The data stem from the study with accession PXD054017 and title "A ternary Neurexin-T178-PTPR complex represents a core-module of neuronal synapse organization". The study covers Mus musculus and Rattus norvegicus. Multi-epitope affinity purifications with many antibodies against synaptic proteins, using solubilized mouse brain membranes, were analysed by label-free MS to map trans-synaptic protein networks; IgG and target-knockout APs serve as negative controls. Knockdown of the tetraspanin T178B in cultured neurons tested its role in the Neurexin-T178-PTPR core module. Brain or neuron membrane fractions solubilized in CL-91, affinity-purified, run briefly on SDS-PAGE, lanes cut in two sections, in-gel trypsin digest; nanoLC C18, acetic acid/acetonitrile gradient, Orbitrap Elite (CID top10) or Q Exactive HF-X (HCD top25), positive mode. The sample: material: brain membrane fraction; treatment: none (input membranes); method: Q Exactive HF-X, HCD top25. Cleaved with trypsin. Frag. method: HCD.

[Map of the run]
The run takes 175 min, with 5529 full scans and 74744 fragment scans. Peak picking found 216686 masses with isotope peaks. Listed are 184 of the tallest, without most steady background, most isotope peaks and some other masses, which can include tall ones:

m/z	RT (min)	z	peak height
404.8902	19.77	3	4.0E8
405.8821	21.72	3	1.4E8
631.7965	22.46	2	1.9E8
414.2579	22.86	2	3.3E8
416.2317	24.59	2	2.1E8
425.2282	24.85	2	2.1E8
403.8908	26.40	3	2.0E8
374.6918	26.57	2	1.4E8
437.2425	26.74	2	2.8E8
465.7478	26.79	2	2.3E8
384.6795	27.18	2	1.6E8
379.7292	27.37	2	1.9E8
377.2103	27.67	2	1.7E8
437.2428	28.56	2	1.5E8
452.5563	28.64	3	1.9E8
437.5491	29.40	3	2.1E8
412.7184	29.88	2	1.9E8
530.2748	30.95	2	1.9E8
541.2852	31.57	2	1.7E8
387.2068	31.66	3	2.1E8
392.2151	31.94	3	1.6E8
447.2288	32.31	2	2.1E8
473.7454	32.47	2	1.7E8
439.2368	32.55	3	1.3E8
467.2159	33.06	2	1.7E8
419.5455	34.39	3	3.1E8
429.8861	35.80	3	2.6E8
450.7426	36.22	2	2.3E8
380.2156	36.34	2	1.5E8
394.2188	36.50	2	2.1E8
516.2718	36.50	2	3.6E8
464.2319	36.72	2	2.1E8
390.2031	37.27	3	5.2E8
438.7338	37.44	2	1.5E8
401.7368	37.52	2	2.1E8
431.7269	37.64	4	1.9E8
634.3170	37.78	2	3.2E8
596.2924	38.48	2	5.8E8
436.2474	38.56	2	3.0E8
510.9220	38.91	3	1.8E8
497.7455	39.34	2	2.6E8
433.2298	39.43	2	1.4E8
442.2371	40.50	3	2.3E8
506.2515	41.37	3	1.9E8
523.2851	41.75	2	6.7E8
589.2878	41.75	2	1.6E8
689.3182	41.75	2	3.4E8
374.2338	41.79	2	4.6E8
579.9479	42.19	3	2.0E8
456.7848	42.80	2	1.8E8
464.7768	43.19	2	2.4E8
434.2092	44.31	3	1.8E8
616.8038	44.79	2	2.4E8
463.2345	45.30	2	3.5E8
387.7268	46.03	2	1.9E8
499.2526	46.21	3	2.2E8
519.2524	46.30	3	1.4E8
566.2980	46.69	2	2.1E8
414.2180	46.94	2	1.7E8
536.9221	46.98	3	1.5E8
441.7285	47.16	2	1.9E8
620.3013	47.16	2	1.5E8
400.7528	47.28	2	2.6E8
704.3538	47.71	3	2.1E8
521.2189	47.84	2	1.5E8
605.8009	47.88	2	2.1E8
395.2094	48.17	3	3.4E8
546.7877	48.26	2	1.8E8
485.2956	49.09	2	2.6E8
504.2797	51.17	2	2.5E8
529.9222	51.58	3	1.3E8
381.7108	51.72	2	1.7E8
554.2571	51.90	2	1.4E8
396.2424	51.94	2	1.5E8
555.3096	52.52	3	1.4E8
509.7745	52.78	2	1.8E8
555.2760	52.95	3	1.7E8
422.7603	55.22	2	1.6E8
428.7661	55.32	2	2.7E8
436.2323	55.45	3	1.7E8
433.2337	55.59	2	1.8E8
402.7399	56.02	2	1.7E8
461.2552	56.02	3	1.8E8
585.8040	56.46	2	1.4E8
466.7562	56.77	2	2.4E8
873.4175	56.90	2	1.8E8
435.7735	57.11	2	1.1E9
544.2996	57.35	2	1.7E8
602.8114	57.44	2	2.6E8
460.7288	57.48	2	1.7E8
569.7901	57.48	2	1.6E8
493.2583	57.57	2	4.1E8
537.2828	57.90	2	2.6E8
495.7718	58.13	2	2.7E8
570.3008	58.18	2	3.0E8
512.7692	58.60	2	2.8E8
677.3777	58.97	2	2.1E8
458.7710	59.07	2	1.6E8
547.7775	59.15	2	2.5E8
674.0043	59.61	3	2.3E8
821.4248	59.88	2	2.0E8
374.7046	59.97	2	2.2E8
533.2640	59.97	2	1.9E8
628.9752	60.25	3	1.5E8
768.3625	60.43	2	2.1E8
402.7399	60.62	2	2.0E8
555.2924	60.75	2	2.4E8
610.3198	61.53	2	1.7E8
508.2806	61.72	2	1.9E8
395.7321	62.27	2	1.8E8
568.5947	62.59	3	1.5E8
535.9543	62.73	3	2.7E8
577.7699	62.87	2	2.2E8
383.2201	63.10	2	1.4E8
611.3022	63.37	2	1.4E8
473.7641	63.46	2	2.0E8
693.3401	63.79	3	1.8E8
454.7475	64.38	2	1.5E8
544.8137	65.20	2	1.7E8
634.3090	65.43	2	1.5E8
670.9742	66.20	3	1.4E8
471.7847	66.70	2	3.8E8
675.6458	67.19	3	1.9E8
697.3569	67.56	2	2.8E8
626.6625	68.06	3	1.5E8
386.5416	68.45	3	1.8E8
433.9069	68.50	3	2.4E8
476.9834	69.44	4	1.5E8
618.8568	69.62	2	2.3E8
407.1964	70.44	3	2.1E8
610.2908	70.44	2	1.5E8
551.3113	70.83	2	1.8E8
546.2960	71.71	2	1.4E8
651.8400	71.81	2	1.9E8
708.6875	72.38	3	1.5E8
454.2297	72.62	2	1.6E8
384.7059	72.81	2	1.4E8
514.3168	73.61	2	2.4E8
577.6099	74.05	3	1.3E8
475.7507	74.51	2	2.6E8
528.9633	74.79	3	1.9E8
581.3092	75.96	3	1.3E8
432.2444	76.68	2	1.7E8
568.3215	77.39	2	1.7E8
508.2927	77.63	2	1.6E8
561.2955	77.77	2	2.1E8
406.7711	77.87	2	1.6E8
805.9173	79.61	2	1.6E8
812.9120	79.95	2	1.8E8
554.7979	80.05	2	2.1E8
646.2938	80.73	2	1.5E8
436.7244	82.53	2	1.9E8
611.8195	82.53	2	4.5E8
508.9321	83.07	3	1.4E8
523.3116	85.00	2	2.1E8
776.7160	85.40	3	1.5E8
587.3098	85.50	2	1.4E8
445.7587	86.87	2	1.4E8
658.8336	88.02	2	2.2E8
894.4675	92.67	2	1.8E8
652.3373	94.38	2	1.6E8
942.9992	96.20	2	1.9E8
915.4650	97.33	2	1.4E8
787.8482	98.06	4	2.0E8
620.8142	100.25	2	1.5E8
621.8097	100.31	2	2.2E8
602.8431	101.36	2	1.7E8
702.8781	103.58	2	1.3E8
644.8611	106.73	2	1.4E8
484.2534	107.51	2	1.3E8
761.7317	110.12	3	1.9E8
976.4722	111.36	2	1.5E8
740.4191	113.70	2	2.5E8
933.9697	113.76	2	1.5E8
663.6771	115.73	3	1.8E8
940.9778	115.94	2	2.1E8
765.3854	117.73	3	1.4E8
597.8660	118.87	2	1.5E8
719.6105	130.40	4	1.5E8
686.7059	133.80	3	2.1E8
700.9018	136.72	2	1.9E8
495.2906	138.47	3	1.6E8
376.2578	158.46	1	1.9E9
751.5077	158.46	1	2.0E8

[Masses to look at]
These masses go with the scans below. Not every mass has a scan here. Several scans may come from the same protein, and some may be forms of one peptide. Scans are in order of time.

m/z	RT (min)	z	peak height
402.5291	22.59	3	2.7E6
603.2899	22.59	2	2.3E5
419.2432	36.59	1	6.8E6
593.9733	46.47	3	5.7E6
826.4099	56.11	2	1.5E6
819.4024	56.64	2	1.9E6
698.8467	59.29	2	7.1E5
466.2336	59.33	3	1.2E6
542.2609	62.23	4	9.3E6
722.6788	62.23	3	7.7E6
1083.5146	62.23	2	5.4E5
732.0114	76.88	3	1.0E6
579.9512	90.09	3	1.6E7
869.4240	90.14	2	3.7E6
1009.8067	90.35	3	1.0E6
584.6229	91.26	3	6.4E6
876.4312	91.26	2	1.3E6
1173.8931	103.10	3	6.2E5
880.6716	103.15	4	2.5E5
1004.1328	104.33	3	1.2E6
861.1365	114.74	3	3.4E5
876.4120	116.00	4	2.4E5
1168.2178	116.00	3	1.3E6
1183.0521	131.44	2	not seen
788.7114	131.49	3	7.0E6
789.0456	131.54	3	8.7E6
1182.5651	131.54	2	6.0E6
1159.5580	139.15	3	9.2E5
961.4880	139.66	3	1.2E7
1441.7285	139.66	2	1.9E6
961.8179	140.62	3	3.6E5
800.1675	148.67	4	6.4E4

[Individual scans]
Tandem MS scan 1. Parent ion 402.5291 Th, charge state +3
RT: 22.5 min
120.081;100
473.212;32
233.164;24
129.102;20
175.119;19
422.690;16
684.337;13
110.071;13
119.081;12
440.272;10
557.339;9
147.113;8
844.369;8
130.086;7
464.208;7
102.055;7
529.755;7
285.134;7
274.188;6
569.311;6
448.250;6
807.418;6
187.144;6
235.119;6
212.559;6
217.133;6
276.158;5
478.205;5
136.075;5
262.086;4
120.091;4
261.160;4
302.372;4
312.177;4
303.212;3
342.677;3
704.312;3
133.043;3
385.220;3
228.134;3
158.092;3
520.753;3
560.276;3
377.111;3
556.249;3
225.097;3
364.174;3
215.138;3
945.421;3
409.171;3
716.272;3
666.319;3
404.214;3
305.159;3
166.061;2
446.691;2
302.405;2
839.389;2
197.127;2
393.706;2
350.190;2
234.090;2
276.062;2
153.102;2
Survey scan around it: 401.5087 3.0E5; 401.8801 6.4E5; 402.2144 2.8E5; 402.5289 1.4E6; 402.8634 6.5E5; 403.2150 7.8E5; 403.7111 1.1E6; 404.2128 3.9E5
Labelled peaks:
120.081  F immonium
473.212  y(7)^2+
233.164  a(2)
129.102  y(1)-18
422.690  y(6)^2+
684.337  y(5)
110.071  H immonium
440.272  y(3)
147.113  y(1)
844.369  y(6)
130.086  y(1)-17
464.208  y(7)-18^2+
102.055  E immonium
529.755  y(8)^2+
569.311  y(4)
187.144  int. LT-28
276.158  y(4)-18^2+
262.086  int. TC[+57.0215]
261.160  b(2)
303.212  y(2)
342.677  y(5)^2+
133.043  C(cam) immonium
520.753  y(8)-18^2+
377.111  int. TC[+57.0215]D
215.138  int. LT
945.421  y(7)
197.127  int. LT-18
234.090  int. TC[+57.0215]-28
276.062  int. C[+57.0215]D
What it could be:
1) FLTC[+57.0215]DEHRK - 0.99
Source protein: Inositol 1,4,5-trisphosphate-gated calcium channel ITPR1 (Itpr1, P11881)

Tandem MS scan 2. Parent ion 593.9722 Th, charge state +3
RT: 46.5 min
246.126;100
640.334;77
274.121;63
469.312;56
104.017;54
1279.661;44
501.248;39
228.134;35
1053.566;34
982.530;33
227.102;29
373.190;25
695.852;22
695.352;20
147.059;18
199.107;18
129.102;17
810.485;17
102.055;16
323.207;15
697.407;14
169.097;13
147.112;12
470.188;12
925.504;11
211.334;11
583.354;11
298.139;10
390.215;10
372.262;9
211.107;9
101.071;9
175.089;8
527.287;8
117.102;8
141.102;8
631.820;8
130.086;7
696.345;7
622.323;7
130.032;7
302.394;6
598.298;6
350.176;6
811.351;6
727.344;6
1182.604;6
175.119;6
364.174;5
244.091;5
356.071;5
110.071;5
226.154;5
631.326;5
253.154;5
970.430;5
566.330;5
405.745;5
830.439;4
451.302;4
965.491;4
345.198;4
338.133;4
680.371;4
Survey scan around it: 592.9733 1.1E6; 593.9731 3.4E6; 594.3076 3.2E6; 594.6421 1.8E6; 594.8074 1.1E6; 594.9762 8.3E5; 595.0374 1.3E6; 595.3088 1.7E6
Labelled peaks:
246.126  a(2)
640.334  y(12)^2+
274.121  b(2)
469.312  y(4)
1279.661  y(12)
501.248  b(4)
228.134  int. VQ
1053.566  y(10)
982.530  y(9)
227.102  int. PE
373.190  b(3)
695.852  y(13)-17^2+
695.352  y(13)-18^2+
147.059  a(1)
199.107  int. PE-28
129.102  y(1)-18
810.485  y(7)
102.055  E immonium
323.207  int. PPK
147.112  y(1)
470.188  int. PEAGD
925.504  y(8)
583.354  y(5)
298.139  int. PEA
372.262  y(3)
101.071  Q immonium
527.287  y(10)^2+
631.820  y(12)-17^2+
130.086  y(1)-17
696.345  y(13)-17^2+ isotope
598.298  b(5)
727.344  b(6)
1182.604  y(11)
244.091  int. AGD
226.154  int. PK
631.326  y(12)-18^2+
970.430  b(9)
566.330  y(5)-17
405.745  y(7)^2+
451.302  y(4)-18
345.198  a(3)
680.371  y(6)-17
What it could be:
1) C[+71.0371]VVQPEAGDLNNPPKK - 0.75
Source protein: Inositol 1,4,5-trisphosphate-gated calcium channel ITPR1 (Itpr1, P11881), if the peptide is right

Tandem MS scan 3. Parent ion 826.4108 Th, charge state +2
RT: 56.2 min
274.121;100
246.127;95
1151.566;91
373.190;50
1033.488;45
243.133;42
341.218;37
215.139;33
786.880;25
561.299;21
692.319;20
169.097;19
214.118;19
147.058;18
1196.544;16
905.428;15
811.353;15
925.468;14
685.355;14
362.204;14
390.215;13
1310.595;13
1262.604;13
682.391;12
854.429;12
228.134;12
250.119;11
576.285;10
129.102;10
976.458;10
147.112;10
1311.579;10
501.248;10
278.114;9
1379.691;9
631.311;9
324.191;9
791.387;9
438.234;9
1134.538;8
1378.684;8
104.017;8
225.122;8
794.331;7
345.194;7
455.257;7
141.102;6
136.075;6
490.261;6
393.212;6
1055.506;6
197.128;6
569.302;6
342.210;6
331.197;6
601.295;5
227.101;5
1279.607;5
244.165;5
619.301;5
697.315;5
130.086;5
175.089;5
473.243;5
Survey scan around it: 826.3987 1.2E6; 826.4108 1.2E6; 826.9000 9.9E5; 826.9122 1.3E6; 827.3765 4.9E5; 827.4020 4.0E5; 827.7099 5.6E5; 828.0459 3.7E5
Labelled peaks:
274.121  b(2)
246.127  a(2)
1151.566  y(11)
373.190  b(3)
341.218  y(3)
147.058  a(1)
925.468  y(9)
1262.604  y(12)-17
682.391  y(6)
854.429  y(8)
228.134  int. VQ
576.285  y(11)^2+
129.102  y(1)-18
147.112  y(1)
1311.579  b(12)
501.248  b(4)
1379.691  y(13) isotope
631.311  y(12)-18^2+
324.191  y(3)-17
438.234  y(4)-17
1134.538  y(11)-17
1378.684  y(13)
345.194  a(3)
455.257  y(4)
569.302  y(5)
227.101  int. PE
1279.607  y(12)
244.165  y(2)
130.086  y(1)-17
What it could be:
1) C[+71.0371]VVQPEAGDLNNPPK - 0.70
Source protein: Inositol 1,4,5-trisphosphate-gated calcium channel ITPR1 (Itpr1, P11881), if the peptide is right

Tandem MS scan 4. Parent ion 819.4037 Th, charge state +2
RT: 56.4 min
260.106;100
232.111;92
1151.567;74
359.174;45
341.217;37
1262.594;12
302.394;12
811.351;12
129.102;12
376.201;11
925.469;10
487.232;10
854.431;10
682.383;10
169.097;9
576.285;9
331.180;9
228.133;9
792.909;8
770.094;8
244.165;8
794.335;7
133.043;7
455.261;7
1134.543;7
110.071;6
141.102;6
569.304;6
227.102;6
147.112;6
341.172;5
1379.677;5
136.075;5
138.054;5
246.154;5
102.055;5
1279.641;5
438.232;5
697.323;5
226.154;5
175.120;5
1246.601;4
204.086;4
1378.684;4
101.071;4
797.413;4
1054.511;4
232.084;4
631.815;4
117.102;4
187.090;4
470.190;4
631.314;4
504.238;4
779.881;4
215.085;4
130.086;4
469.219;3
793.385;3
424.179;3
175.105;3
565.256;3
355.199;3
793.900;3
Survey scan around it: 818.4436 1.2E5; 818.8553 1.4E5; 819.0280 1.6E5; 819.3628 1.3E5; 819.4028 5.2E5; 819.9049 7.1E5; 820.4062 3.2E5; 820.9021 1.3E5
Labelled peaks:
260.106  b(2)
232.111  a(2)
1151.567  y(11)
359.174  b(3)
341.217  y(3)
1262.594  y(12)-17
129.102  y(1)-18
925.469  y(9)
487.232  b(4)
854.431  y(8)
682.383  y(6)
576.285  y(11)^2+
331.180  a(3)
228.133  int. VQ
244.165  y(2)
133.043  a(1)
455.261  y(4)
1134.543  y(11)-17
569.304  y(5)
227.102  int. PE
147.112  y(1)
1379.677  y(13) isotope
102.055  E immonium
438.232  y(4)-17
226.154  y(2)-18
1378.684  y(13)
101.071  Q immonium
797.413  y(7)
1054.511  y(10)
631.815  y(12)-18^2+ isotope
470.190  int. PEAGD
631.314  y(12)-18^2+
130.086  y(1)-17
469.219  b(4)-18
What it could be:
1) C[+57.0215]VVQPEAGDLNNPPK - 0.99
Source protein: Inositol 1,4,5-trisphosphate-gated calcium channel ITPR1 (Itpr1, P11881)

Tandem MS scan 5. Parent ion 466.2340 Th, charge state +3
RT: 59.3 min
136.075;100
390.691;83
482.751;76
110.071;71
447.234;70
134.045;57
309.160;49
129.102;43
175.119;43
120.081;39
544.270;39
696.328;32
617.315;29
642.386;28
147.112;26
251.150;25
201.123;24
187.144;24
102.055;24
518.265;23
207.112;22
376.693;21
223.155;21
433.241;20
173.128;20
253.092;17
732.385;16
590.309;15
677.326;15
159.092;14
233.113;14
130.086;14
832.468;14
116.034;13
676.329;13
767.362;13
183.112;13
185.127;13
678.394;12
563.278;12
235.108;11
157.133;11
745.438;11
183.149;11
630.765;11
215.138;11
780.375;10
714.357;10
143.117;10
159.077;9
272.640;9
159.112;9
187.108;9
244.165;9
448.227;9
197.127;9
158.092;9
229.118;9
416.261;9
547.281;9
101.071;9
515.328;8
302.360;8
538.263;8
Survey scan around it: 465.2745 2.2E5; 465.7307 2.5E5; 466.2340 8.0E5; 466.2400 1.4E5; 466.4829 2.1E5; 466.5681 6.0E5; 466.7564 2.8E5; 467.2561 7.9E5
Labelled peaks:
136.075  Y immonium
390.691  b(7)^2+
482.751  b(9)^2+
110.071  H immonium
447.234  b(8)^2+
134.045  y(1)
309.160  b(6)^2+
617.315  b(6)
251.150  b(2)
201.123  int. EV-28
102.055  E immonium
518.265  b(10)^2+
223.155  a(2)
233.113  y(2)
116.034  y(1)-18
185.127  int. LA
157.133  int. LA-28
780.375  b(7)
159.077  int. TG
229.118  int. EV
What it could be:
1) HLATGHYLAAEVD - 0.99
Source protein: Inositol 1,4,5-trisphosphate-gated calcium channel ITPR1 (Itpr1, P11881)

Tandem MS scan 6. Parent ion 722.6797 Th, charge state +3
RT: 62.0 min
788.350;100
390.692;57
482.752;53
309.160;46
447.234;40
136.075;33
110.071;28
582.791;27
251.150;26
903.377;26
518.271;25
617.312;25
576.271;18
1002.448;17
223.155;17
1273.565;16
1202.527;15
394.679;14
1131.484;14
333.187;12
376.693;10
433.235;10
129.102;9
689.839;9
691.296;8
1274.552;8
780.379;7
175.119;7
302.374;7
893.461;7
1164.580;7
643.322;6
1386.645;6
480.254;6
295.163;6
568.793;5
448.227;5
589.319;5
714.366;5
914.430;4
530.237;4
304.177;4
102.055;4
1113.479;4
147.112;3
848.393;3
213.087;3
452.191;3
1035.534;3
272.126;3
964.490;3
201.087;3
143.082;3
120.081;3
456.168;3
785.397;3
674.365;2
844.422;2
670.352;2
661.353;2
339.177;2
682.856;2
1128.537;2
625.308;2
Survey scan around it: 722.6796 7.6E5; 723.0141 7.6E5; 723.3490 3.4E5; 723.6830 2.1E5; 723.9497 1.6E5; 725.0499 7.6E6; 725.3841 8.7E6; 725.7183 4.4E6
Relative to scan 5, this peptide measures about 769.34 Da heavier. Recurring here: that scan's b(2), b(6), b(6)^2+, b(7), b(7)^2+, b(8)^2+, b(9)^2+ and b(10)^2+. Moved by the same mass: scan 5's y(1) to 903.377 (y(8) here), y(2) to 1002.448 (y(9) here).
Labelled peaks:
788.350  y(7)
390.692  b(7)^2+
482.752  b(9)^2+
309.160  b(6)^2+
447.234  b(8)^2+
136.075  Y immonium
110.071  H immonium
582.791  b(11)^2+
251.150  b(2)
903.377  y(8)
518.271  b(10)^2+
617.312  b(6)
576.271  y(5)
1002.448  y(9)
223.155  a(2)
1273.565  y(12)
1202.527  y(11)
394.679  y(7)^2+
1131.484  y(10)
333.187  y(3)
689.839  b(13)^2+
691.296  y(6)
1274.552  y(12) isotope
780.379  b(7)
175.119  y(1)
893.461  b(8)
1164.580  b(11)
1386.645  y(13)
480.254  b(5)
589.319  a(6)
304.177  b(3)-18
102.055  E immonium
1113.479  y(10)-18
213.087  int. DP
452.191  y(8)^2+
1035.534  b(10)
272.126  int. AAE
964.490  b(9)
201.087  int. AE
143.082  int. AA
456.168  int. DPDQ
What it could be:
1) HLATGHYLAAEVDPDQDASR - 0.99
Source protein: a variant or close relative of Inositol 1,4,5-trisphosphate-gated calcium channel ITPR1 (Itpr1, P11881)

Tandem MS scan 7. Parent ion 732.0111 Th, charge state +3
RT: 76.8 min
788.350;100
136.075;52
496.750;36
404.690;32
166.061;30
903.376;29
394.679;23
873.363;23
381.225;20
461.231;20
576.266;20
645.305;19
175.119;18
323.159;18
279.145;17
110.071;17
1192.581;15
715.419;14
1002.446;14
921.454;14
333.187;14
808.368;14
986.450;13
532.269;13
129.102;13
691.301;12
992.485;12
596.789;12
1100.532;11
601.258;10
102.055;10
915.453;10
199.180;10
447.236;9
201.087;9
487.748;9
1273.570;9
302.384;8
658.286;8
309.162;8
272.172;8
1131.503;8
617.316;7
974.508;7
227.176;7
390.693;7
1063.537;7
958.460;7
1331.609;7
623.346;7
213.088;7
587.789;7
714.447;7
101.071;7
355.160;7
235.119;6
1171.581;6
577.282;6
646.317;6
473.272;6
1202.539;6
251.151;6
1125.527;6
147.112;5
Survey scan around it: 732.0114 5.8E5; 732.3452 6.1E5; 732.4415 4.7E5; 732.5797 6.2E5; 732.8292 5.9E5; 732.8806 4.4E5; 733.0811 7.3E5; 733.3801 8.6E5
Against scan 6, this peptide measures about 27.99 Da heavier. Shared peaks include scan 6's y(6), y(7), y(7)^2+, y(8), y(9), y(10), y(11) and y(12). Moved by the same mass, divided by the ion's charge: scan 6's b(2) to 279.145, b(6) to 645.305, b(6)^2+ to 323.159, b(7) to 808.368, b(7)^2+ to 404.690.
Labelled peaks:
788.350  y(7)
136.075  Y immonium
496.750  b(9)^2+
404.690  b(7)^2+
166.061  b(1)
903.376  y(8)
394.679  y(7)^2+
461.231  b(8)^2+
576.266  y(5)
645.305  b(6)
175.119  y(1)
323.159  b(6)^2+
279.145  b(2)
110.071  H immonium
1192.581  b(11)
1002.446  y(9)
921.454  b(8)
333.187  y(3)
808.368  b(7)
532.269  b(10)^2+
691.301  y(6)
992.485  b(9)
596.789  b(11)^2+
102.055  E immonium
201.087  int. AE
487.748  b(9)-18^2+
1273.570  y(12)
1131.503  y(10)
617.316  a(6)
1063.537  b(10)
213.088  int. DP
587.789  b(11)-18^2+
101.071  Q immonium
646.317  b(12)^2+
1202.539  y(11)
251.151  a(2)
What it could be:
1) [+27.9949]-HLATGHYLAAEVDPDQDASR - 0.80
Source protein: a variant or close relative of Inositol 1,4,5-trisphosphate-gated calcium channel ITPR1 (Itpr1, P11881), if the peptide is right

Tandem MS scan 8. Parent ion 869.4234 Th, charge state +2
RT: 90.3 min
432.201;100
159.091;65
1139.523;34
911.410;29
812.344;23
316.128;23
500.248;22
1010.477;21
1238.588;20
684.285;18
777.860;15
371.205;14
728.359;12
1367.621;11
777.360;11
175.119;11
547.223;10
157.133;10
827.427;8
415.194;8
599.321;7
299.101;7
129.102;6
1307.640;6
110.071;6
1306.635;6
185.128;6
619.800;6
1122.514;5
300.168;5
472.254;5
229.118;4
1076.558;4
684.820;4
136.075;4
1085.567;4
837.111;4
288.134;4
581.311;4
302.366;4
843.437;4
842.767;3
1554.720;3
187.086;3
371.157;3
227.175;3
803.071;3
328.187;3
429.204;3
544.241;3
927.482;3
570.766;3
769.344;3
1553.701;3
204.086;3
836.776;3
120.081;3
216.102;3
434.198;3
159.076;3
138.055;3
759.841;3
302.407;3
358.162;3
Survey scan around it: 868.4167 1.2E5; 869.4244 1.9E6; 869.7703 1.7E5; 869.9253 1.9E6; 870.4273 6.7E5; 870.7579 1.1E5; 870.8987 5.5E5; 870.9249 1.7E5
Labelled peaks:
432.201  y(3)
159.091  W immonium
1139.523  y(9)
911.410  y(7)
812.344  y(6)
316.128  int. WE
500.248  b(4)
1010.477  y(8)
1238.588  y(10)
684.285  y(5)
777.860  y(12)^2+ isotope
371.205  b(3)
728.359  b(6)
1367.621  y(11)
777.360  y(12)^2+
175.119  y(1)
547.223  y(4)
157.133  a(2)
827.427  b(7)
415.194  int. WEV
599.321  b(5)
1307.640  b(11) isotope
110.071  H immonium
1306.635  b(11)
185.128  b(2)
619.800  y(10)^2+
300.168  int. LW
472.254  a(4)
229.118  int. EV
288.134  int. WE-28
581.311  b(5)-18
1554.720  y(12) isotope
328.187  int. VEV
544.241  int. WEVE
1553.701  y(12)
358.162  int. EVE
What it could be:
1) ALWEVEVVQHDPC[+57.0215]R - 0.99
Source protein: Inositol 1,4,5-trisphosphate-gated calcium channel ITPR1 (Itpr1, P11881)

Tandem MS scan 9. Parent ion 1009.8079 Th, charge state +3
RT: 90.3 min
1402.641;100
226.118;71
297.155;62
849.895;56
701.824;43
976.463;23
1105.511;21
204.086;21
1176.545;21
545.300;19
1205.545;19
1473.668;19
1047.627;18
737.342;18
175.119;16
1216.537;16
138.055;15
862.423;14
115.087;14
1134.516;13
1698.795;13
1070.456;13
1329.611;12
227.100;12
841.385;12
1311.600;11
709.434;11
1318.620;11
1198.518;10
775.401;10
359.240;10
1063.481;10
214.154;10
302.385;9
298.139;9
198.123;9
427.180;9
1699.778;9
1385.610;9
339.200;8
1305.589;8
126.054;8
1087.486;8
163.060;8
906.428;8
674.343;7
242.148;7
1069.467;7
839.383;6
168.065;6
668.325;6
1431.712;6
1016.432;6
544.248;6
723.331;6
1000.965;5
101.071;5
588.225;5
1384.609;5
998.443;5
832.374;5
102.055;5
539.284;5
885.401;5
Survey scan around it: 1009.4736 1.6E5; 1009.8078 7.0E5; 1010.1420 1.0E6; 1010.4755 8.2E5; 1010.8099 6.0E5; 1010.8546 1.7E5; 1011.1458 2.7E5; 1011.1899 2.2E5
Labelled peaks:
1402.641  y(13)
226.118  int. PQ
297.155  int. PQA
849.895  y(16)^2+
701.824  y(13)^2+
976.463  y(9)
1105.511  y(10)
1176.545  y(11)
545.300  y(5)
1473.668  y(14)
737.342  y(14)^2+
175.119  y(1)
1216.537  b(11)
862.423  y(8)
1698.795  y(16)
1070.456  b(10)-17
1329.611  b(12)
227.100  int. PE
841.385  y(16)-17^2+
1311.600  b(12)-18
1198.518  b(11)-18
775.401  y(7)
359.240  y(3)
214.154  a(2)
298.139  int. APE
198.123  int. PQ-28
427.180  int. PEAE
1699.778  y(16) isotope
1385.610  y(13)-17
339.200  int. LPQ
1305.589  y(12)
1087.486  b(10)
906.428  y(17)^2+
674.343  y(6)
242.148  b(2)
1069.467  b(10)-18
668.325  b(6)-18
544.248  y(10)-18^2+
101.071  a(1)
1384.609  y(13)-18
998.443  b(9)-18
102.055  E immonium
539.284  b(5)-18
What it could be:
1) QISIDESENAELPQAPEAENSTEGEALR - 0.99
Source protein: a variant or close relative of Inositol 1,4,5-trisphosphate-gated calcium channel ITPR1 (Itpr1, P11881)

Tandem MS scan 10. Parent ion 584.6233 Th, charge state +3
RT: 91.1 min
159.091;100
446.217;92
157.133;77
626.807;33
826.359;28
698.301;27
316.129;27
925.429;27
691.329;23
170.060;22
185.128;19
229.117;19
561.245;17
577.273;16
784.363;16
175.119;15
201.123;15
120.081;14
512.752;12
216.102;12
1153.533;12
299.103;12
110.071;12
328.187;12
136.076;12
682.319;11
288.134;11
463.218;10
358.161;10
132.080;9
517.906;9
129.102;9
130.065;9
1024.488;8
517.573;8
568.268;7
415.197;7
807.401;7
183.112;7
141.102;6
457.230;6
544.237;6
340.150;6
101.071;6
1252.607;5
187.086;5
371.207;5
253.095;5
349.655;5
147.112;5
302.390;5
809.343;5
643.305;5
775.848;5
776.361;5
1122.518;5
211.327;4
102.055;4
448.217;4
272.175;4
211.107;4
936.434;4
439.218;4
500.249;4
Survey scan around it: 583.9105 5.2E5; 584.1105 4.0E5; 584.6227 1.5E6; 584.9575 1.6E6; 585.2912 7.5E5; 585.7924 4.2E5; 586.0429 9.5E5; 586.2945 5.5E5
Against scan 8, this peptide measures about 14.02 Da heavier. Recurring here: scan 8's b(2), b(3), b(4) and y(1). Shifted by that mass: that scan's y(3) to 446.217, y(4) to 561.245, y(5) to 698.301, y(6) to 826.359, y(7) to 925.429.
Labelled peaks:
159.091  W immonium
446.217  y(3)
157.133  a(2)
626.807  y(10)^2+
826.359  y(6)
698.301  y(5)
316.129  int. WE
925.429  y(7)
691.329  y(11)^2+
185.128  b(2)
229.117  int. EV
561.245  y(4)
577.273  y(9)^2+
784.363  y(12)^2+
175.119  y(1)
201.123  int. EV-28
512.752  y(8)^2+
1153.533  y(9)
110.071  H immonium
328.187  int. VEV
682.319  y(11)-18^2+
288.134  int. WE-28
463.218  y(7)^2+
358.161  int. EVE
1024.488  y(8)
568.268  y(9)-18^2+
415.197  int. WEV
457.230  int. EVEV
544.237  int. WEVE
340.150  int. EVE-18
101.071  Q immonium
1252.607  y(10)
371.207  b(3)
253.095  int. HD
349.655  y(5)^2+
775.848  y(12)-17^2+
776.361  y(12)-17^2+ isotope
102.055  E immonium
211.107  int. EV-18
500.249  b(4)
What it could be:
1) ALWEVEVVQHDPC[+71.0371]R - 0.75
Source protein: Inositol 1,4,5-trisphosphate-gated calcium channel ITPR1 (Itpr1, P11881), if the peptide is right

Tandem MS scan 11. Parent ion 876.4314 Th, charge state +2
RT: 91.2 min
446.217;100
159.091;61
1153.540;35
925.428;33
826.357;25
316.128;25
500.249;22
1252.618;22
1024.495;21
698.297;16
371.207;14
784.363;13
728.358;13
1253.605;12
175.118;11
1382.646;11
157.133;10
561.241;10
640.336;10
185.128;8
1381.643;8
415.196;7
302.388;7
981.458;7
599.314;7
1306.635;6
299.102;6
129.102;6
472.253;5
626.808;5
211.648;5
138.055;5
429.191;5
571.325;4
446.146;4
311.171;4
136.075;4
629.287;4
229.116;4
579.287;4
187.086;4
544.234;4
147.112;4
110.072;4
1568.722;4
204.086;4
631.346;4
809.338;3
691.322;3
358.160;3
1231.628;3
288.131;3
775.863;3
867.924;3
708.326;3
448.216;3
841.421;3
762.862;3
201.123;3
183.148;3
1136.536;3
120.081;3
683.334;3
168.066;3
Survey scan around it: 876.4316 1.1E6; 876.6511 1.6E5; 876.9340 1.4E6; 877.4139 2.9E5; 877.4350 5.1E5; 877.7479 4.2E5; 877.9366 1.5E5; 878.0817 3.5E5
Relative to scan 8, the neutral mass is about 14.02 Da heavier. Shared peaks include that scan's b(2), b(3), b(4), b(5), b(6), b(11) and y(1). Shifted by that mass: that scan's y(3) to 446.217, y(4) to 561.241, y(5) to 698.297, y(6) to 826.357, y(7) to 925.428.
Labelled peaks:
446.217  y(3)
159.091  W immonium
1153.540  y(9)
925.428  y(7)
826.357  y(6)
316.128  int. WE
500.249  b(4)
1252.618  y(10)
1024.495  y(8)
698.297  y(5)
371.207  b(3)
784.363  y(12)^2+
728.358  b(6)
1253.605  y(10) isotope
175.118  y(1)
1382.646  y(11) isotope
157.133  a(2)
561.241  y(4)
185.128  b(2)
1381.643  y(11)
415.196  int. WEV
599.314  b(5)
1306.635  b(11)
472.253  a(4)
626.808  y(10)^2+
429.191  y(3)-17
571.325  a(5)
229.116  int. EV
544.234  int. WEVE
110.072  H immonium
809.338  y(6)-17
691.322  y(11)^2+
358.160  int. EVE
288.131  int. WE-28
775.863  y(12)-17^2+
867.924  precursor-17^2+
201.123  int. EV-28
What it could be:
1) ALWEVEVVQHDPC[+71.0371]R - 0.75
Source protein: Inositol 1,4,5-trisphosphate-gated calcium channel ITPR1 (Itpr1, P11881), if the peptide is right

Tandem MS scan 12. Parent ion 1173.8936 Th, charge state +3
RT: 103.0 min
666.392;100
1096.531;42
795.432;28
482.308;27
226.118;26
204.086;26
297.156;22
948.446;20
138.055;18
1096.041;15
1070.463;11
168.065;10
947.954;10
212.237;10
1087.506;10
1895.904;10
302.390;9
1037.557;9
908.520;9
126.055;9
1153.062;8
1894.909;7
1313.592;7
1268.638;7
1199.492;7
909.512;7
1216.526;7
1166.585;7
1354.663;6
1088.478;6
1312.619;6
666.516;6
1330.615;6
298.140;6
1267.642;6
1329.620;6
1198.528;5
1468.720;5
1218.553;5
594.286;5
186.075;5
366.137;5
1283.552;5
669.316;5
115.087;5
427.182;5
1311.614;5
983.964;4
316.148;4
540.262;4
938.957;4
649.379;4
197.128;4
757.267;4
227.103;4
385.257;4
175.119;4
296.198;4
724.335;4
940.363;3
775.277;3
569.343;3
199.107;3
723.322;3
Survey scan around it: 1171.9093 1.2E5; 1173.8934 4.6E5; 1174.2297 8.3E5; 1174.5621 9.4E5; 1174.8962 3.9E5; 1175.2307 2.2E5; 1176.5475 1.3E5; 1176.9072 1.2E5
Labelled peaks:
666.392  y(6)
795.432  y(7)
482.308  y(4)
226.118  int. PQ
297.156  int. PQA
948.446  y(17)^2+ isotope
1096.041  y(20)^2+
1070.463  b(10)-17
947.954  y(17)^2+
1087.506  b(10)
1895.904  y(17) isotope
1037.557  y(9)
908.520  y(8)
1894.909  y(17)
1268.638  y(11) isotope
1199.492  b(11)-17
909.512  y(8) isotope
1216.526  b(11)
1166.585  y(10)
1354.663  y(12)
1312.619  b(12)-17
1330.615  b(12) isotope
298.140  int. APE
1267.642  y(11)
1329.620  b(12)
1198.528  b(11)-18
1468.720  y(13)
594.286  int. PQAPEA
669.316  b(6)-17
427.182  int. PEAE
1311.614  b(12)-18
316.148  int. SID
540.262  b(5)-17
938.957  y(17)-18^2+
649.379  y(6)-17
227.103  int. PE
385.257  y(3)
175.119  y(1)
569.343  y(5)
199.107  int. PE-28
What it could be:
1) QISIDESENAELPQAPEAENSTEELEPSPPLR - 0.99
Source protein: a variant or close relative of Inositol 1,4,5-trisphosphate-gated calcium channel ITPR1 (Itpr1, P11881)

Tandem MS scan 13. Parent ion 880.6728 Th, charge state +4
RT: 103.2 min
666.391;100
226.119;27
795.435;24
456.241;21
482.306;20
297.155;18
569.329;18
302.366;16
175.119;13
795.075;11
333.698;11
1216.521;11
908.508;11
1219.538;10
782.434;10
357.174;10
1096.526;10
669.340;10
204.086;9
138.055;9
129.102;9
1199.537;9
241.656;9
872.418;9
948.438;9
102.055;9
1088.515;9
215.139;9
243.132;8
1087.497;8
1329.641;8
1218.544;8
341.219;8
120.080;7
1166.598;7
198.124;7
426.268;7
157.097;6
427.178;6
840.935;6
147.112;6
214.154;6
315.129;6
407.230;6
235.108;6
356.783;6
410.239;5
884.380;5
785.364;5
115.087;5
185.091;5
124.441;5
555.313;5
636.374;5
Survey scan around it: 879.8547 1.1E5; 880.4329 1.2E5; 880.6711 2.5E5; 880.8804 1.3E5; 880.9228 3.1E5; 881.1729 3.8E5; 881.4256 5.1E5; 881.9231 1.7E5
Same neutral mass as scan 12, in a different charge state and at about the same time. The peaks in common include scan 12's b(12), y(1), y(4), y(5), y(6), y(7), y(8) and y(10).
Labelled peaks:
666.391  y(6)
226.119  int. PQ
795.435  y(7)
482.306  y(4)
297.155  int. PQA
569.329  y(5)
175.119  y(1)
333.698  y(6)^2+
1216.521  b(11)
908.508  y(8)
669.340  y(12)-17^2+
241.656  y(4)^2+
102.055  E immonium
1088.515  b(10) isotope
215.139  int. EL-28
243.132  int. EL
1087.497  b(10)
1329.641  b(12)
1166.598  y(10)
198.124  int. PQ-28
157.097  int. PS-28
427.178  int. PEAE
214.154  a(2)
315.129  int. ENA
410.239  int. LPQA
884.380  b(8)-18
185.091  int. PS
What it could be:
1) QISIDESENAELPQAPEAENSTEELEPSPPLR - 0.90
Source protein: a variant or close relative of Inositol 1,4,5-trisphosphate-gated calcium channel ITPR1 (Itpr1, P11881)

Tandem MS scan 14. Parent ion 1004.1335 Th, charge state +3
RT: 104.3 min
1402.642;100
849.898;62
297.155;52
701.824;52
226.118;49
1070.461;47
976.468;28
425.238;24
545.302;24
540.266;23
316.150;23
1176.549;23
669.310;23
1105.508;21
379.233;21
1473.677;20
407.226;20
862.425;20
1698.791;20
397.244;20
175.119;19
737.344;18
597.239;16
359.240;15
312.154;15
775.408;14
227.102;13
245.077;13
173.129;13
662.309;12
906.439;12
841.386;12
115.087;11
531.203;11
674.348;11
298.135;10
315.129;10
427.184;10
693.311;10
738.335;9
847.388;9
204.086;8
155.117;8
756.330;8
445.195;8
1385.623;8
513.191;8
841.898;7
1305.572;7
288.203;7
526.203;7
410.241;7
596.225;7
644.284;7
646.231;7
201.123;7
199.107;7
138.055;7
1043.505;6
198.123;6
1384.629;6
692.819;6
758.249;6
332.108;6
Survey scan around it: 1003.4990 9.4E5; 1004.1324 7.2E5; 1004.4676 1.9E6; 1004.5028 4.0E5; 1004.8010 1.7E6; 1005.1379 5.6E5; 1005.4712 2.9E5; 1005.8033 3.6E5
Against scan 9, this peptide measures about 17.02 Da lighter. Recurring here: scan 9's y(11), y(13), y(13)^2+, y(14), y(14)^2+, y(16), y(16)^2+ and y(17)^2+. Moved by the same mass: that scan's b(10) to 1070.461.
Labelled peaks:
1402.642  y(13)
849.898  y(16)^2+
297.155  int. PQA
701.824  y(13)^2+
226.118  int. PQ
1070.461  b(10)
976.468  y(9)
425.238  b(4)
545.302  y(5)
540.266  b(5)
316.150  int. SID
1176.549  y(11)
669.310  b(6)
1105.508  y(10)
1473.677  y(14)
407.226  b(4)-18
862.425  y(8)
1698.791  y(16)
397.244  a(4)
175.119  y(1)
737.344  y(14)^2+
359.240  y(3)
312.154  b(3)
227.102  int. PE
245.077  int. DE
173.129  int. IS-28
906.439  y(17)^2+
841.386  y(16)-17^2+
674.348  y(6)
298.135  int. APE
315.129  int. ENA
427.184  int. PEAE
693.311  y(13)-17^2+
738.335  b(7)-18
445.195  int. SIDE
1385.623  y(13)-17
841.898  y(16)-17^2+ isotope
288.203  y(2)
410.241  int. LPQA
201.123  int. IS
199.107  int. PE-28
198.123  int. PQ-28
1384.629  y(13)-18
692.819  y(13)-18^2+
332.108  int. DES
What it could be:
1) [-17.0265]-QISIDESENAELPQAPEAENSTEGEALR - 0.99
Source protein: a variant or close relative of Inositol 1,4,5-trisphosphate-gated calcium channel ITPR1 (Itpr1, P11881)

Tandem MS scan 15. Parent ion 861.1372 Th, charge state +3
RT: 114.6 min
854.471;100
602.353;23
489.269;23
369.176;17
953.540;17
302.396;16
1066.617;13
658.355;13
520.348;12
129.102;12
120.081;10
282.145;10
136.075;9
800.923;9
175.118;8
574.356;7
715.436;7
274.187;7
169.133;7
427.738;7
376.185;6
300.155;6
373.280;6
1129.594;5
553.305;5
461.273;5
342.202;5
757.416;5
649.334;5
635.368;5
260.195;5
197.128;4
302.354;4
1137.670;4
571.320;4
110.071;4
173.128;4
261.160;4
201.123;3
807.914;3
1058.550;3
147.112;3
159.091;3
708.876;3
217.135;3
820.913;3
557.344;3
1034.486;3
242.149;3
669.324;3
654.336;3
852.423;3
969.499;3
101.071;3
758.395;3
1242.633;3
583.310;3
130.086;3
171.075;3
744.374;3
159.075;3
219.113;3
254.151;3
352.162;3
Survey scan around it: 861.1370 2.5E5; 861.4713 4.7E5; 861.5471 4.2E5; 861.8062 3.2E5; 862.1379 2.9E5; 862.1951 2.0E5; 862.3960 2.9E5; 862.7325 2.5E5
Labelled peaks:
854.471  b(8)
369.176  b(4)-18
953.540  y(9)
1066.617  y(10)
658.355  y(6)
120.081  F immonium
282.145  b(3)-18
175.118  y(1)
274.187  y(2)
169.133  int. VP-28
427.738  b(8)^2+
300.155  b(3)
553.305  y(5)-18
757.416  y(7)
649.334  b(12)^2+
197.128  int. VP
1137.670  y(11)
571.320  y(5)
969.499  b(9)
758.395  b(14)^2+
583.310  int. PLKED
159.075  int. GT
219.113  int. AF
What it could be:
1) [+27.9949]-IGTSPLKEDKEAFAIVPVSPAEVR - 0.80
Source protein: Inositol 1,4,5-trisphosphate-gated calcium channel ITPR1 (Itpr1, P11881), if the peptide is right

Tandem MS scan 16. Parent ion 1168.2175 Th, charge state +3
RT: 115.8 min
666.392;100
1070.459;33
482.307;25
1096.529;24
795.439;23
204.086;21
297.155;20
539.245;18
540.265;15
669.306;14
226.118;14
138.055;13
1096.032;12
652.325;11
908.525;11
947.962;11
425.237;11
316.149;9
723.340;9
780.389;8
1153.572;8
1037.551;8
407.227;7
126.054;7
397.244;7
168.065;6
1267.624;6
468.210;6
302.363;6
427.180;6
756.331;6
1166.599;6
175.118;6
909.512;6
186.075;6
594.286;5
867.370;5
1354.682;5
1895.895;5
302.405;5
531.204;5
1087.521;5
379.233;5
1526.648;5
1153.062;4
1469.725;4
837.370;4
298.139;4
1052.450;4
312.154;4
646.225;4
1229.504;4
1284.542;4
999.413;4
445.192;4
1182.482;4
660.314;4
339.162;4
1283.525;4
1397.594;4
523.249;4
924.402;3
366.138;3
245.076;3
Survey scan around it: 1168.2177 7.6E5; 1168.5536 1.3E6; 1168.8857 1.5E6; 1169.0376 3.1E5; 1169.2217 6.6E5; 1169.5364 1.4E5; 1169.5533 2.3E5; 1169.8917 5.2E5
Compared with scan 12, the neutral mass is about 17.03 Da lighter. The peaks in common include scan 12's y(6), y(7), y(8), y(9), y(10), y(12), y(17)^2+ and y(20)^2+. Moved by the same mass: that scan's b(10) to 1070.459.
Labelled peaks:
666.392  y(6)
1070.459  b(10)
482.307  y(4)
1096.529  y(20)^2+ isotope
795.439  y(7)
297.155  int. PQA
540.265  b(5)
669.306  b(6)
226.118  int. PQ
1096.032  y(20)^2+
908.525  y(8)
947.962  y(17)^2+
425.237  b(4)
316.149  int. SID
1037.551  y(9)
407.227  b(4)-18
397.244  a(4)
427.180  int. PEAE
756.331  b(7)
1166.599  y(10)
175.118  y(1)
594.286  int. PQAPEA
867.370  b(8)-18
1354.682  y(12)
1087.521  y(20)-17^2+
298.139  int. APE
1052.450  b(10)-18
312.154  b(3)
999.413  b(9)
445.192  int. SIDE
1182.482  b(11)-17
523.249  int. PQAPE
245.076  int. DE
What it could be:
1) [-17.0265]-QISIDESENAELPQAPEAENSTEELEPSPPLR - 0.99
Source protein: a variant or close relative of Inositol 1,4,5-trisphosphate-gated calcium channel ITPR1 (Itpr1, P11881)

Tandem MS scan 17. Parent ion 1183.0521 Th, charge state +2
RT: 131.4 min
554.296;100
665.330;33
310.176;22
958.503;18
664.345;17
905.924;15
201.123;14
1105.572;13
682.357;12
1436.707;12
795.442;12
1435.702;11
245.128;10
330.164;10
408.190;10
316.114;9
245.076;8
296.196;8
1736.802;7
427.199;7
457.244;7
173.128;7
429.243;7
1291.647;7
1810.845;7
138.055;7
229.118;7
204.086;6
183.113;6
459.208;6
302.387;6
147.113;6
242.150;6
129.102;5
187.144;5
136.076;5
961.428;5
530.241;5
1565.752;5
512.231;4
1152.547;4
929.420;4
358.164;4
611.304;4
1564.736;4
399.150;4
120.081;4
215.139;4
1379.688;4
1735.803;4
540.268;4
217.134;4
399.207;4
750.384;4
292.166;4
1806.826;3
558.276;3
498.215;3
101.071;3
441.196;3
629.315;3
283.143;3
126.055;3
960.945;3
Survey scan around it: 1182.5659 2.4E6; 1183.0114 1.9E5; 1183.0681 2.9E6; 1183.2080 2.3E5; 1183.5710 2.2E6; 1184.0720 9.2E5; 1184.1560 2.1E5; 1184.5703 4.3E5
Labelled peaks:
554.296  y(4)
665.330  y(5)-17
310.176  y(2)
958.503  y(7)
201.123  b(2)
1105.572  y(8)
682.357  y(5)
1436.707  y(11) isotope
795.442  y(6)
1435.702  y(11)
245.128  int. PF
330.164  int. TLD
408.190  int. PFY
316.114  int. DEA
245.076  int. DE
296.196  b(3)-18
1736.802  y(14) isotope
457.244  y(3)
173.128  a(2)
1291.647  y(9)
229.118  int. LD
183.113  b(2)-18
459.208  int. TLDE
147.113  y(1)
242.150  int. IQ
129.102  y(1)-18
187.144  int. TL-28
136.076  Y immonium
1565.752  y(12) isotope
929.420  b(9)
358.164  int. LDE
611.304  b(6)-18
1564.736  y(12)
120.081  F immonium
215.139  int. TL
1735.803  y(14)
540.268  b(5)-18
217.134  int. PF-28
292.166  y(2)-18
558.276  b(5)
101.071  Q immonium
629.315  b(6)
What it could be:
1) VTLDEAGNEGSWFYIQPFYK with an M+1 precursor - 0.45
2) VTLDEAGN[+0.9840]EGSWFYIQPFYK - 0.40
Source protein: Inositol 1,4,5-trisphosphate-gated calcium channel ITPR1 (Itpr1, P11881)

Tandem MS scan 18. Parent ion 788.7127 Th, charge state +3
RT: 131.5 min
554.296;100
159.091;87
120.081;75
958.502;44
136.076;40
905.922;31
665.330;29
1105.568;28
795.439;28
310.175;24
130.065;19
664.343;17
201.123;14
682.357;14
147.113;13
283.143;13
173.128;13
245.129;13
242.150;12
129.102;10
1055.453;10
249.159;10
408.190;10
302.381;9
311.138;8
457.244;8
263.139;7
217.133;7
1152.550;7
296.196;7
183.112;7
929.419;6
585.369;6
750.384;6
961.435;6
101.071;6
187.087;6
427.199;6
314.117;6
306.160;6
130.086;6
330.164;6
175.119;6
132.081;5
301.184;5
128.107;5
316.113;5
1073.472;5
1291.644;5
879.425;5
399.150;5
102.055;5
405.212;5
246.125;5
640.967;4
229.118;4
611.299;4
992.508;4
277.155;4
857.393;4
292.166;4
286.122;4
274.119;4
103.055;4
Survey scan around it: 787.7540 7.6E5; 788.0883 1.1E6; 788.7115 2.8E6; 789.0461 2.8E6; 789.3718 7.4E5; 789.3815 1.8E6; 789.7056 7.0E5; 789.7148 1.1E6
Labelled peaks:
554.296  y(4)
159.091  W immonium
120.081  F immonium
958.502  y(7)
136.076  Y immonium
665.330  y(5)-17
1105.568  y(8)
795.439  y(6)
310.175  y(2)
201.123  b(2)
682.357  y(5)
147.113  y(1)
283.143  int. FY-28
173.128  a(2)
245.129  int. PF
242.150  int. IQ
129.102  y(1)-18
1055.453  b(11)-18
249.159  int. YI-28
408.190  int. PFY
311.138  int. FY
457.244  y(3)
217.133  int. PF-28
296.196  b(3)-18
183.112  b(2)-18
929.419  b(9)
101.071  Q immonium
130.086  y(1)-17
330.164  int. TLD
316.113  int. DEA
1073.472  b(11)
1291.644  y(9)
102.055  E immonium
405.212  int. YIQ
246.125  int. SW-28
229.118  int. LD
611.299  b(6)-18
277.155  int. YI
292.166  y(2)-18
274.119  int. SW
What it could be:
1) VTLDEAGNEGSWFYIQPFYK - 0.99
Source protein: Inositol 1,4,5-trisphosphate-gated calcium channel ITPR1 (Itpr1, P11881)

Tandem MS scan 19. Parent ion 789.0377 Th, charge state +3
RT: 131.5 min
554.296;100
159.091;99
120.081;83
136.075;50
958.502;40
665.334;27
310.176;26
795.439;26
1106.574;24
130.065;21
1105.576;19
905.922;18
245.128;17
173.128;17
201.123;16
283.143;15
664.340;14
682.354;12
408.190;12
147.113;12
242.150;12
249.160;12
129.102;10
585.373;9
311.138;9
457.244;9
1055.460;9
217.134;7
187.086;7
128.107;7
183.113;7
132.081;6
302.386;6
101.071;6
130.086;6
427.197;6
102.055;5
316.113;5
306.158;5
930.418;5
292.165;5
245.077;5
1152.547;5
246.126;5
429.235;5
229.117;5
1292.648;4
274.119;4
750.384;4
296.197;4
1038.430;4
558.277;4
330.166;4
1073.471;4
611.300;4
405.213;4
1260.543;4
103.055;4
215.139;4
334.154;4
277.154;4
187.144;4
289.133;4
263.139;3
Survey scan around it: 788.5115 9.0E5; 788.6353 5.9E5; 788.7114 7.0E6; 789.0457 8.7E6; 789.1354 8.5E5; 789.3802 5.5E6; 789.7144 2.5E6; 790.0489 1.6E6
Compared with scan 18, this peptide measures about 0.97 Da heavier. Recurring here: scan 18's y(1), y(2), y(3), y(4), y(5), y(6), y(7) and y(8).
Labelled peaks:
554.296  y(4)
159.091  W immonium
120.081  F immonium
136.075  Y immonium
958.502  y(7)
665.334  y(5)-17
310.176  y(2)
795.439  y(6)
1106.574  y(8) isotope
1105.576  y(8)
245.128  int. PF
173.128  a(2)
201.123  b(2)
283.143  int. FY-28
682.354  y(5)
408.190  int. PFY
147.113  y(1)
242.150  int. IQ
249.160  int. YI-28
129.102  y(1)-18
311.138  int. FY
457.244  y(3)
217.134  int. PF-28
183.113  b(2)-18
101.071  Q immonium
130.086  y(1)-17
102.055  E immonium
316.113  int. DEA
306.158  int. WF-28
292.165  y(2)-18
245.077  int. DE
246.126  int. SW-28
429.235  b(4)
229.117  int. LD
274.119  int. SW
296.197  b(3)-18
558.277  b(5)
330.166  int. TLD
611.300  b(6)-18
405.213  int. YIQ
1260.543  b(12)
215.139  int. TL
334.154  int. WF
277.154  int. YI
187.144  int. TL-28
What it could be:
1) VTLDEAGN[+0.9840]EGSWFYIQPFYK - 0.70
2) VTLDEAGNEGSWFYIQPFYK with an M+1 precursor - 0.05
Source protein: Inositol 1,4,5-trisphosphate-gated calcium channel ITPR1 (Itpr1, P11881), if the peptide is right

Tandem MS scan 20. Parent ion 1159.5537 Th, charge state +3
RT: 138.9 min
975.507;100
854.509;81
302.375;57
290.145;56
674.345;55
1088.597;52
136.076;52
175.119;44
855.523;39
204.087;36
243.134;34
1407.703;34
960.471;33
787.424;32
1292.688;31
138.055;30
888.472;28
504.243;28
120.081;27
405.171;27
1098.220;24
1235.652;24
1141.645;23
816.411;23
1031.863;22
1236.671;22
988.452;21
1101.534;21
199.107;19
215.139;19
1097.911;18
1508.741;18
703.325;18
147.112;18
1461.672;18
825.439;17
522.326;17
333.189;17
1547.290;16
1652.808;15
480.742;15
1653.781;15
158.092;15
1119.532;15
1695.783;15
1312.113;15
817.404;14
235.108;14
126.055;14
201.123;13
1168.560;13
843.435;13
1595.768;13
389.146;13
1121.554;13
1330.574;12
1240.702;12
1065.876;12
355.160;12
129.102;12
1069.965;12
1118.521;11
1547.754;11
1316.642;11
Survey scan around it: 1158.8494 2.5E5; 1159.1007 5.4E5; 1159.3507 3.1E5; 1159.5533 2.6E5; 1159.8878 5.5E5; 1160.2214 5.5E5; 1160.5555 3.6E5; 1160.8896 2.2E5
Labelled peaks:
975.507  y(9)
290.145  y(2)
674.345  y(6)
1088.597  y(10)
136.076  Y immonium
175.119  y(1)
1407.703  y(13)
787.424  y(7)
1292.688  y(12)
888.472  y(8)
504.243  y(4)
120.081  F immonium
405.171  y(3)
1235.652  y(11)
816.411  b(7)
1236.671  y(11) isotope
988.452  b(9)
1101.534  b(10)
215.139  int. TL
1508.741  y(14)
703.325  b(6)
1461.672  b(13)
1652.808  y(16)
158.092  y(1)-17
1695.783  b(15)
817.404  b(7) isotope
235.108  int. SF
201.123  int. SL
1595.768  y(15)
389.146  int. DIC[+57.0215]
1330.574  b(12)-18
What it could be:
1) MSSFLHIGDIC[+57.0215]SLYAEGSTN[+0.9840]GFISTLGLVDDR - 0.98
Source protein: Inositol 1,4,5-trisphosphate-gated calcium channel ITPR1 (Itpr1, P11881)

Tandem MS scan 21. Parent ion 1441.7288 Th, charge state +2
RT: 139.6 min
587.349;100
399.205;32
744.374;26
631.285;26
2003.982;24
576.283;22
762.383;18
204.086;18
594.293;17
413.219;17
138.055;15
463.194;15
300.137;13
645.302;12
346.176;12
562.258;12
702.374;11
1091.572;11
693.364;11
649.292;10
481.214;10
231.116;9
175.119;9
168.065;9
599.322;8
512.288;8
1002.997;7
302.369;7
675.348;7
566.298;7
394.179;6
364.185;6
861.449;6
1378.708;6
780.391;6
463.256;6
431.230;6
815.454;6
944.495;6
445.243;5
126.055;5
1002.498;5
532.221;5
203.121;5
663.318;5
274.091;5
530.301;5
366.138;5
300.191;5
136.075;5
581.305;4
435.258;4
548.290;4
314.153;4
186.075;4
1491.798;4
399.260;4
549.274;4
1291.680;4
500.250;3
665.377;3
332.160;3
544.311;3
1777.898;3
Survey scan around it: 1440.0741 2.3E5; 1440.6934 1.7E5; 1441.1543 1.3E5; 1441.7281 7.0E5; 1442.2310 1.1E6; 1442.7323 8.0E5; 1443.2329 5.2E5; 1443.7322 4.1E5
Labelled peaks:
587.349  y(5)
2003.982  y(18)
576.283  b(5)-18
762.383  b(7)-18
594.293  b(5)
463.194  b(4)-18
346.176  int. YSL-18
702.374  y(6)
1091.572  y(9)
693.364  b(6)
481.214  b(4)
231.116  b(2)
175.119  y(1)
1002.997  y(18)^2+ isotope
675.348  b(6)-18
566.298  a(5)
394.179  b(3)
364.185  int. YSL
861.449  b(8)-18
1378.708  y(12)
780.391  b(7)
463.256  int. VYSL
815.454  y(7)
944.495  y(8)
1002.498  y(18)^2+
203.121  a(2)
300.191  int. SLV
136.075  Y immonium
1491.798  y(13)
399.260  int. LVSV
1291.680  y(11)
1777.898  y(16)
What it could be:
1) MVYSLVSVPEGNDISSIFELDPTTLR - 0.99
Source protein: Inositol 1,4,5-trisphosphate-gated calcium channel ITPR1 (Itpr1, P11881)

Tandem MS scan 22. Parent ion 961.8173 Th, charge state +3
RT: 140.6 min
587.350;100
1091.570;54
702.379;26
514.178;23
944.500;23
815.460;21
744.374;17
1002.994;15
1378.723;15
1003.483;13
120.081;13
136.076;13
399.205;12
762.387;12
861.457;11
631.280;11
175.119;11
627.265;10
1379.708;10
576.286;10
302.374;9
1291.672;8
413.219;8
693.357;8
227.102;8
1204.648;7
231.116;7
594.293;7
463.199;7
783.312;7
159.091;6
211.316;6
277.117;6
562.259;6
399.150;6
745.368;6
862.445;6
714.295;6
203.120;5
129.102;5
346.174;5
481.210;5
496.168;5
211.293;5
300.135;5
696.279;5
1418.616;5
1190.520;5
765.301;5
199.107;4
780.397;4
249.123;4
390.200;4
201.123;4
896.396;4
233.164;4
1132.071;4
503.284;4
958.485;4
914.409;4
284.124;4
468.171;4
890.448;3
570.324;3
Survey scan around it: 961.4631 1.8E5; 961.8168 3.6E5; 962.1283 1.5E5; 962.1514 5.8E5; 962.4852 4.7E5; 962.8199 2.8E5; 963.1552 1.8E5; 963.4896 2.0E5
Labelled peaks:
587.350  y(5)
1091.570  y(9)
702.379  y(6)
514.178  int. PEGN[+0.9840]D
944.500  y(8)
815.460  y(7)
1002.994  y(18)^2+
1378.723  y(12)
1003.483  y(18)^2+ isotope
120.081  F immonium
136.076  Y immonium
762.387  b(7)-18
175.119  y(1)
627.265  int. PEGN[+0.9840]DI
1379.708  y(12) isotope
576.286  b(5)-18
1291.672  y(11)
693.357  b(6)
227.102  int. PE
1204.648  y(10)
231.116  b(2)
594.293  b(5)
463.199  b(4)-18
277.117  int. FE
399.150  int. PEGN[+0.9840]
203.120  a(2)
481.210  b(4)
199.107  int. PT
780.397  b(7)
249.123  int. FE-28
390.200  int. IFE
201.123  int. SL
503.284  int. IFEL
958.485  b(9)-18
284.124  int. PEG
570.324  y(5)-17
What it could be:
1) MVYSLVSVPEGN[+0.9840]DISSIFELDPTTLR - 0.40
Source protein: Inositol 1,4,5-trisphosphate-gated calcium channel ITPR1 (Itpr1, P11881), if the peptide is right

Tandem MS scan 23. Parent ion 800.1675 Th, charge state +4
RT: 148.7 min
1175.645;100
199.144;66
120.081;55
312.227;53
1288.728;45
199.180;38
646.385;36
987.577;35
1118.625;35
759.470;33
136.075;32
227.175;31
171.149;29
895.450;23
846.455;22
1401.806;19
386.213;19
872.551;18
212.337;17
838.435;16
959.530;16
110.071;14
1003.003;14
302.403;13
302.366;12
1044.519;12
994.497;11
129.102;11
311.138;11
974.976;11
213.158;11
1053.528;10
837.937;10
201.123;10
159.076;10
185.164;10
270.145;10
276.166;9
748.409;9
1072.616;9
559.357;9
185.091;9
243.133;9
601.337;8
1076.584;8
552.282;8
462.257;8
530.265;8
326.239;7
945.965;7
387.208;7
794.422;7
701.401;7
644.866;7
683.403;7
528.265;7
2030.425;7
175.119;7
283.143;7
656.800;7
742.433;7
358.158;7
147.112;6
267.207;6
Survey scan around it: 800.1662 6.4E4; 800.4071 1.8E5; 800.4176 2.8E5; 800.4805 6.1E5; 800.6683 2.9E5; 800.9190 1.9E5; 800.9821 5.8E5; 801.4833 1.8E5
Labelled peaks: no ion series assigned
What it could be: none found

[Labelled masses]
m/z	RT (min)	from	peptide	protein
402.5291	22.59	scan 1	FLTC[+57.0215]DEHRK	Itpr1
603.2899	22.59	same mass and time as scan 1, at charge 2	FLTC[+57.0215]DEHRK	Itpr1
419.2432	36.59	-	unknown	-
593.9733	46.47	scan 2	C[+71.0371]VVQPEAGDLNNPPKK (uncertain)	Itpr1, if the peptide is right
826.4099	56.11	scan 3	C[+71.0371]VVQPEAGDLNNPPK (uncertain)	Itpr1, if the peptide is right
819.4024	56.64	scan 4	C[+57.0215]VVQPEAGDLNNPPK	Itpr1
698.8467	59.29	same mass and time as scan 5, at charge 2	HLATGHYLAAEVD	Itpr1
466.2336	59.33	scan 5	HLATGHYLAAEVD	Itpr1
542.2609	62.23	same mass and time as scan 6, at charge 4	HLATGHYLAAEVDPDQDASR	a variant or close relative of Itpr1
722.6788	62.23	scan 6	HLATGHYLAAEVDPDQDASR	a variant or close relative of Itpr1
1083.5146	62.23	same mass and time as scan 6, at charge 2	HLATGHYLAAEVDPDQDASR	a variant or close relative of Itpr1
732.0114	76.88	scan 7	[+27.9949]-HLATGHYLAAEVDPDQDASR (uncertain)	a variant or close relative of Itpr1, if the peptide is right
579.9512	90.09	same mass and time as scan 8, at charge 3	ALWEVEVVQHDPC[+57.0215]R	Itpr1
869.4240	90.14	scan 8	ALWEVEVVQHDPC[+57.0215]R	Itpr1
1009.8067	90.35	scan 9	QISIDESENAELPQAPEAENSTEGEALR	a variant or close relative of Itpr1
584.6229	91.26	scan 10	ALWEVEVVQHDPC[+71.0371]R (uncertain)	Itpr1, if the peptide is right
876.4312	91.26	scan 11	ALWEVEVVQHDPC[+71.0371]R (uncertain)	Itpr1, if the peptide is right
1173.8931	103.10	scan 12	QISIDESENAELPQAPEAENSTEELEPSPPLR	a variant or close relative of Itpr1
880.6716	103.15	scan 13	QISIDESENAELPQAPEAENSTEELEPSPPLR	a variant or close relative of Itpr1
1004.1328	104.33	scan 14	[-17.0265]-QISIDESENAELPQAPEAENSTEGEALR	a variant or close relative of Itpr1
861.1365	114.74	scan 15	[+27.9949]-IGTSPLKEDKEAFAIVPVSPAEVR (uncertain)	Itpr1, if the peptide is right
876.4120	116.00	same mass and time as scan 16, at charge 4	[-17.0265]-QISIDESENAELPQAPEAENSTEELEPSPPLR	a variant or close relative of Itpr1
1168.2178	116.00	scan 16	[-17.0265]-QISIDESENAELPQAPEAENSTEELEPSPPLR	a variant or close relative of Itpr1
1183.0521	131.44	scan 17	VTLDEAGNEGSWFYIQPFYK with an M+1 precursor (modification uncertain)	Itpr1
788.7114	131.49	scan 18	VTLDEAGNEGSWFYIQPFYK	Itpr1
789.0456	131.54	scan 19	VTLDEAGN[+0.9840]EGSWFYIQPFYK (uncertain)	Itpr1, if the peptide is right
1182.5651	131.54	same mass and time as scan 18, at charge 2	VTLDEAGNEGSWFYIQPFYK	Itpr1
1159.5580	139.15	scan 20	MSSFLHIGDIC[+57.0215]SLYAEGSTN[+0.9840]GFISTLGLVDDR	Itpr1
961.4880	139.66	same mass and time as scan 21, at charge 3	MVYSLVSVPEGNDISSIFELDPTTLR	Itpr1
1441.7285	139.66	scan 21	MVYSLVSVPEGNDISSIFELDPTTLR	Itpr1
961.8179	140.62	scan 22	MVYSLVSVPEGN[+0.9840]DISSIFELDPTTLR (only a guess)	Itpr1, if the peptide is right
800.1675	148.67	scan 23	unknown	-

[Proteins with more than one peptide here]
- Scans 1, 4, 5, 6, 8, 9, 12, 13, 14, 16, 17, 18, 20 and 21: 10 peptides of Inositol 1,4,5-trisphosphate-gated calcium channel ITPR1 (Itpr1, P11881) or of its close relatives. Scans 2, 3, 7, 10, 11, 15, 19 and 22 may belong here too.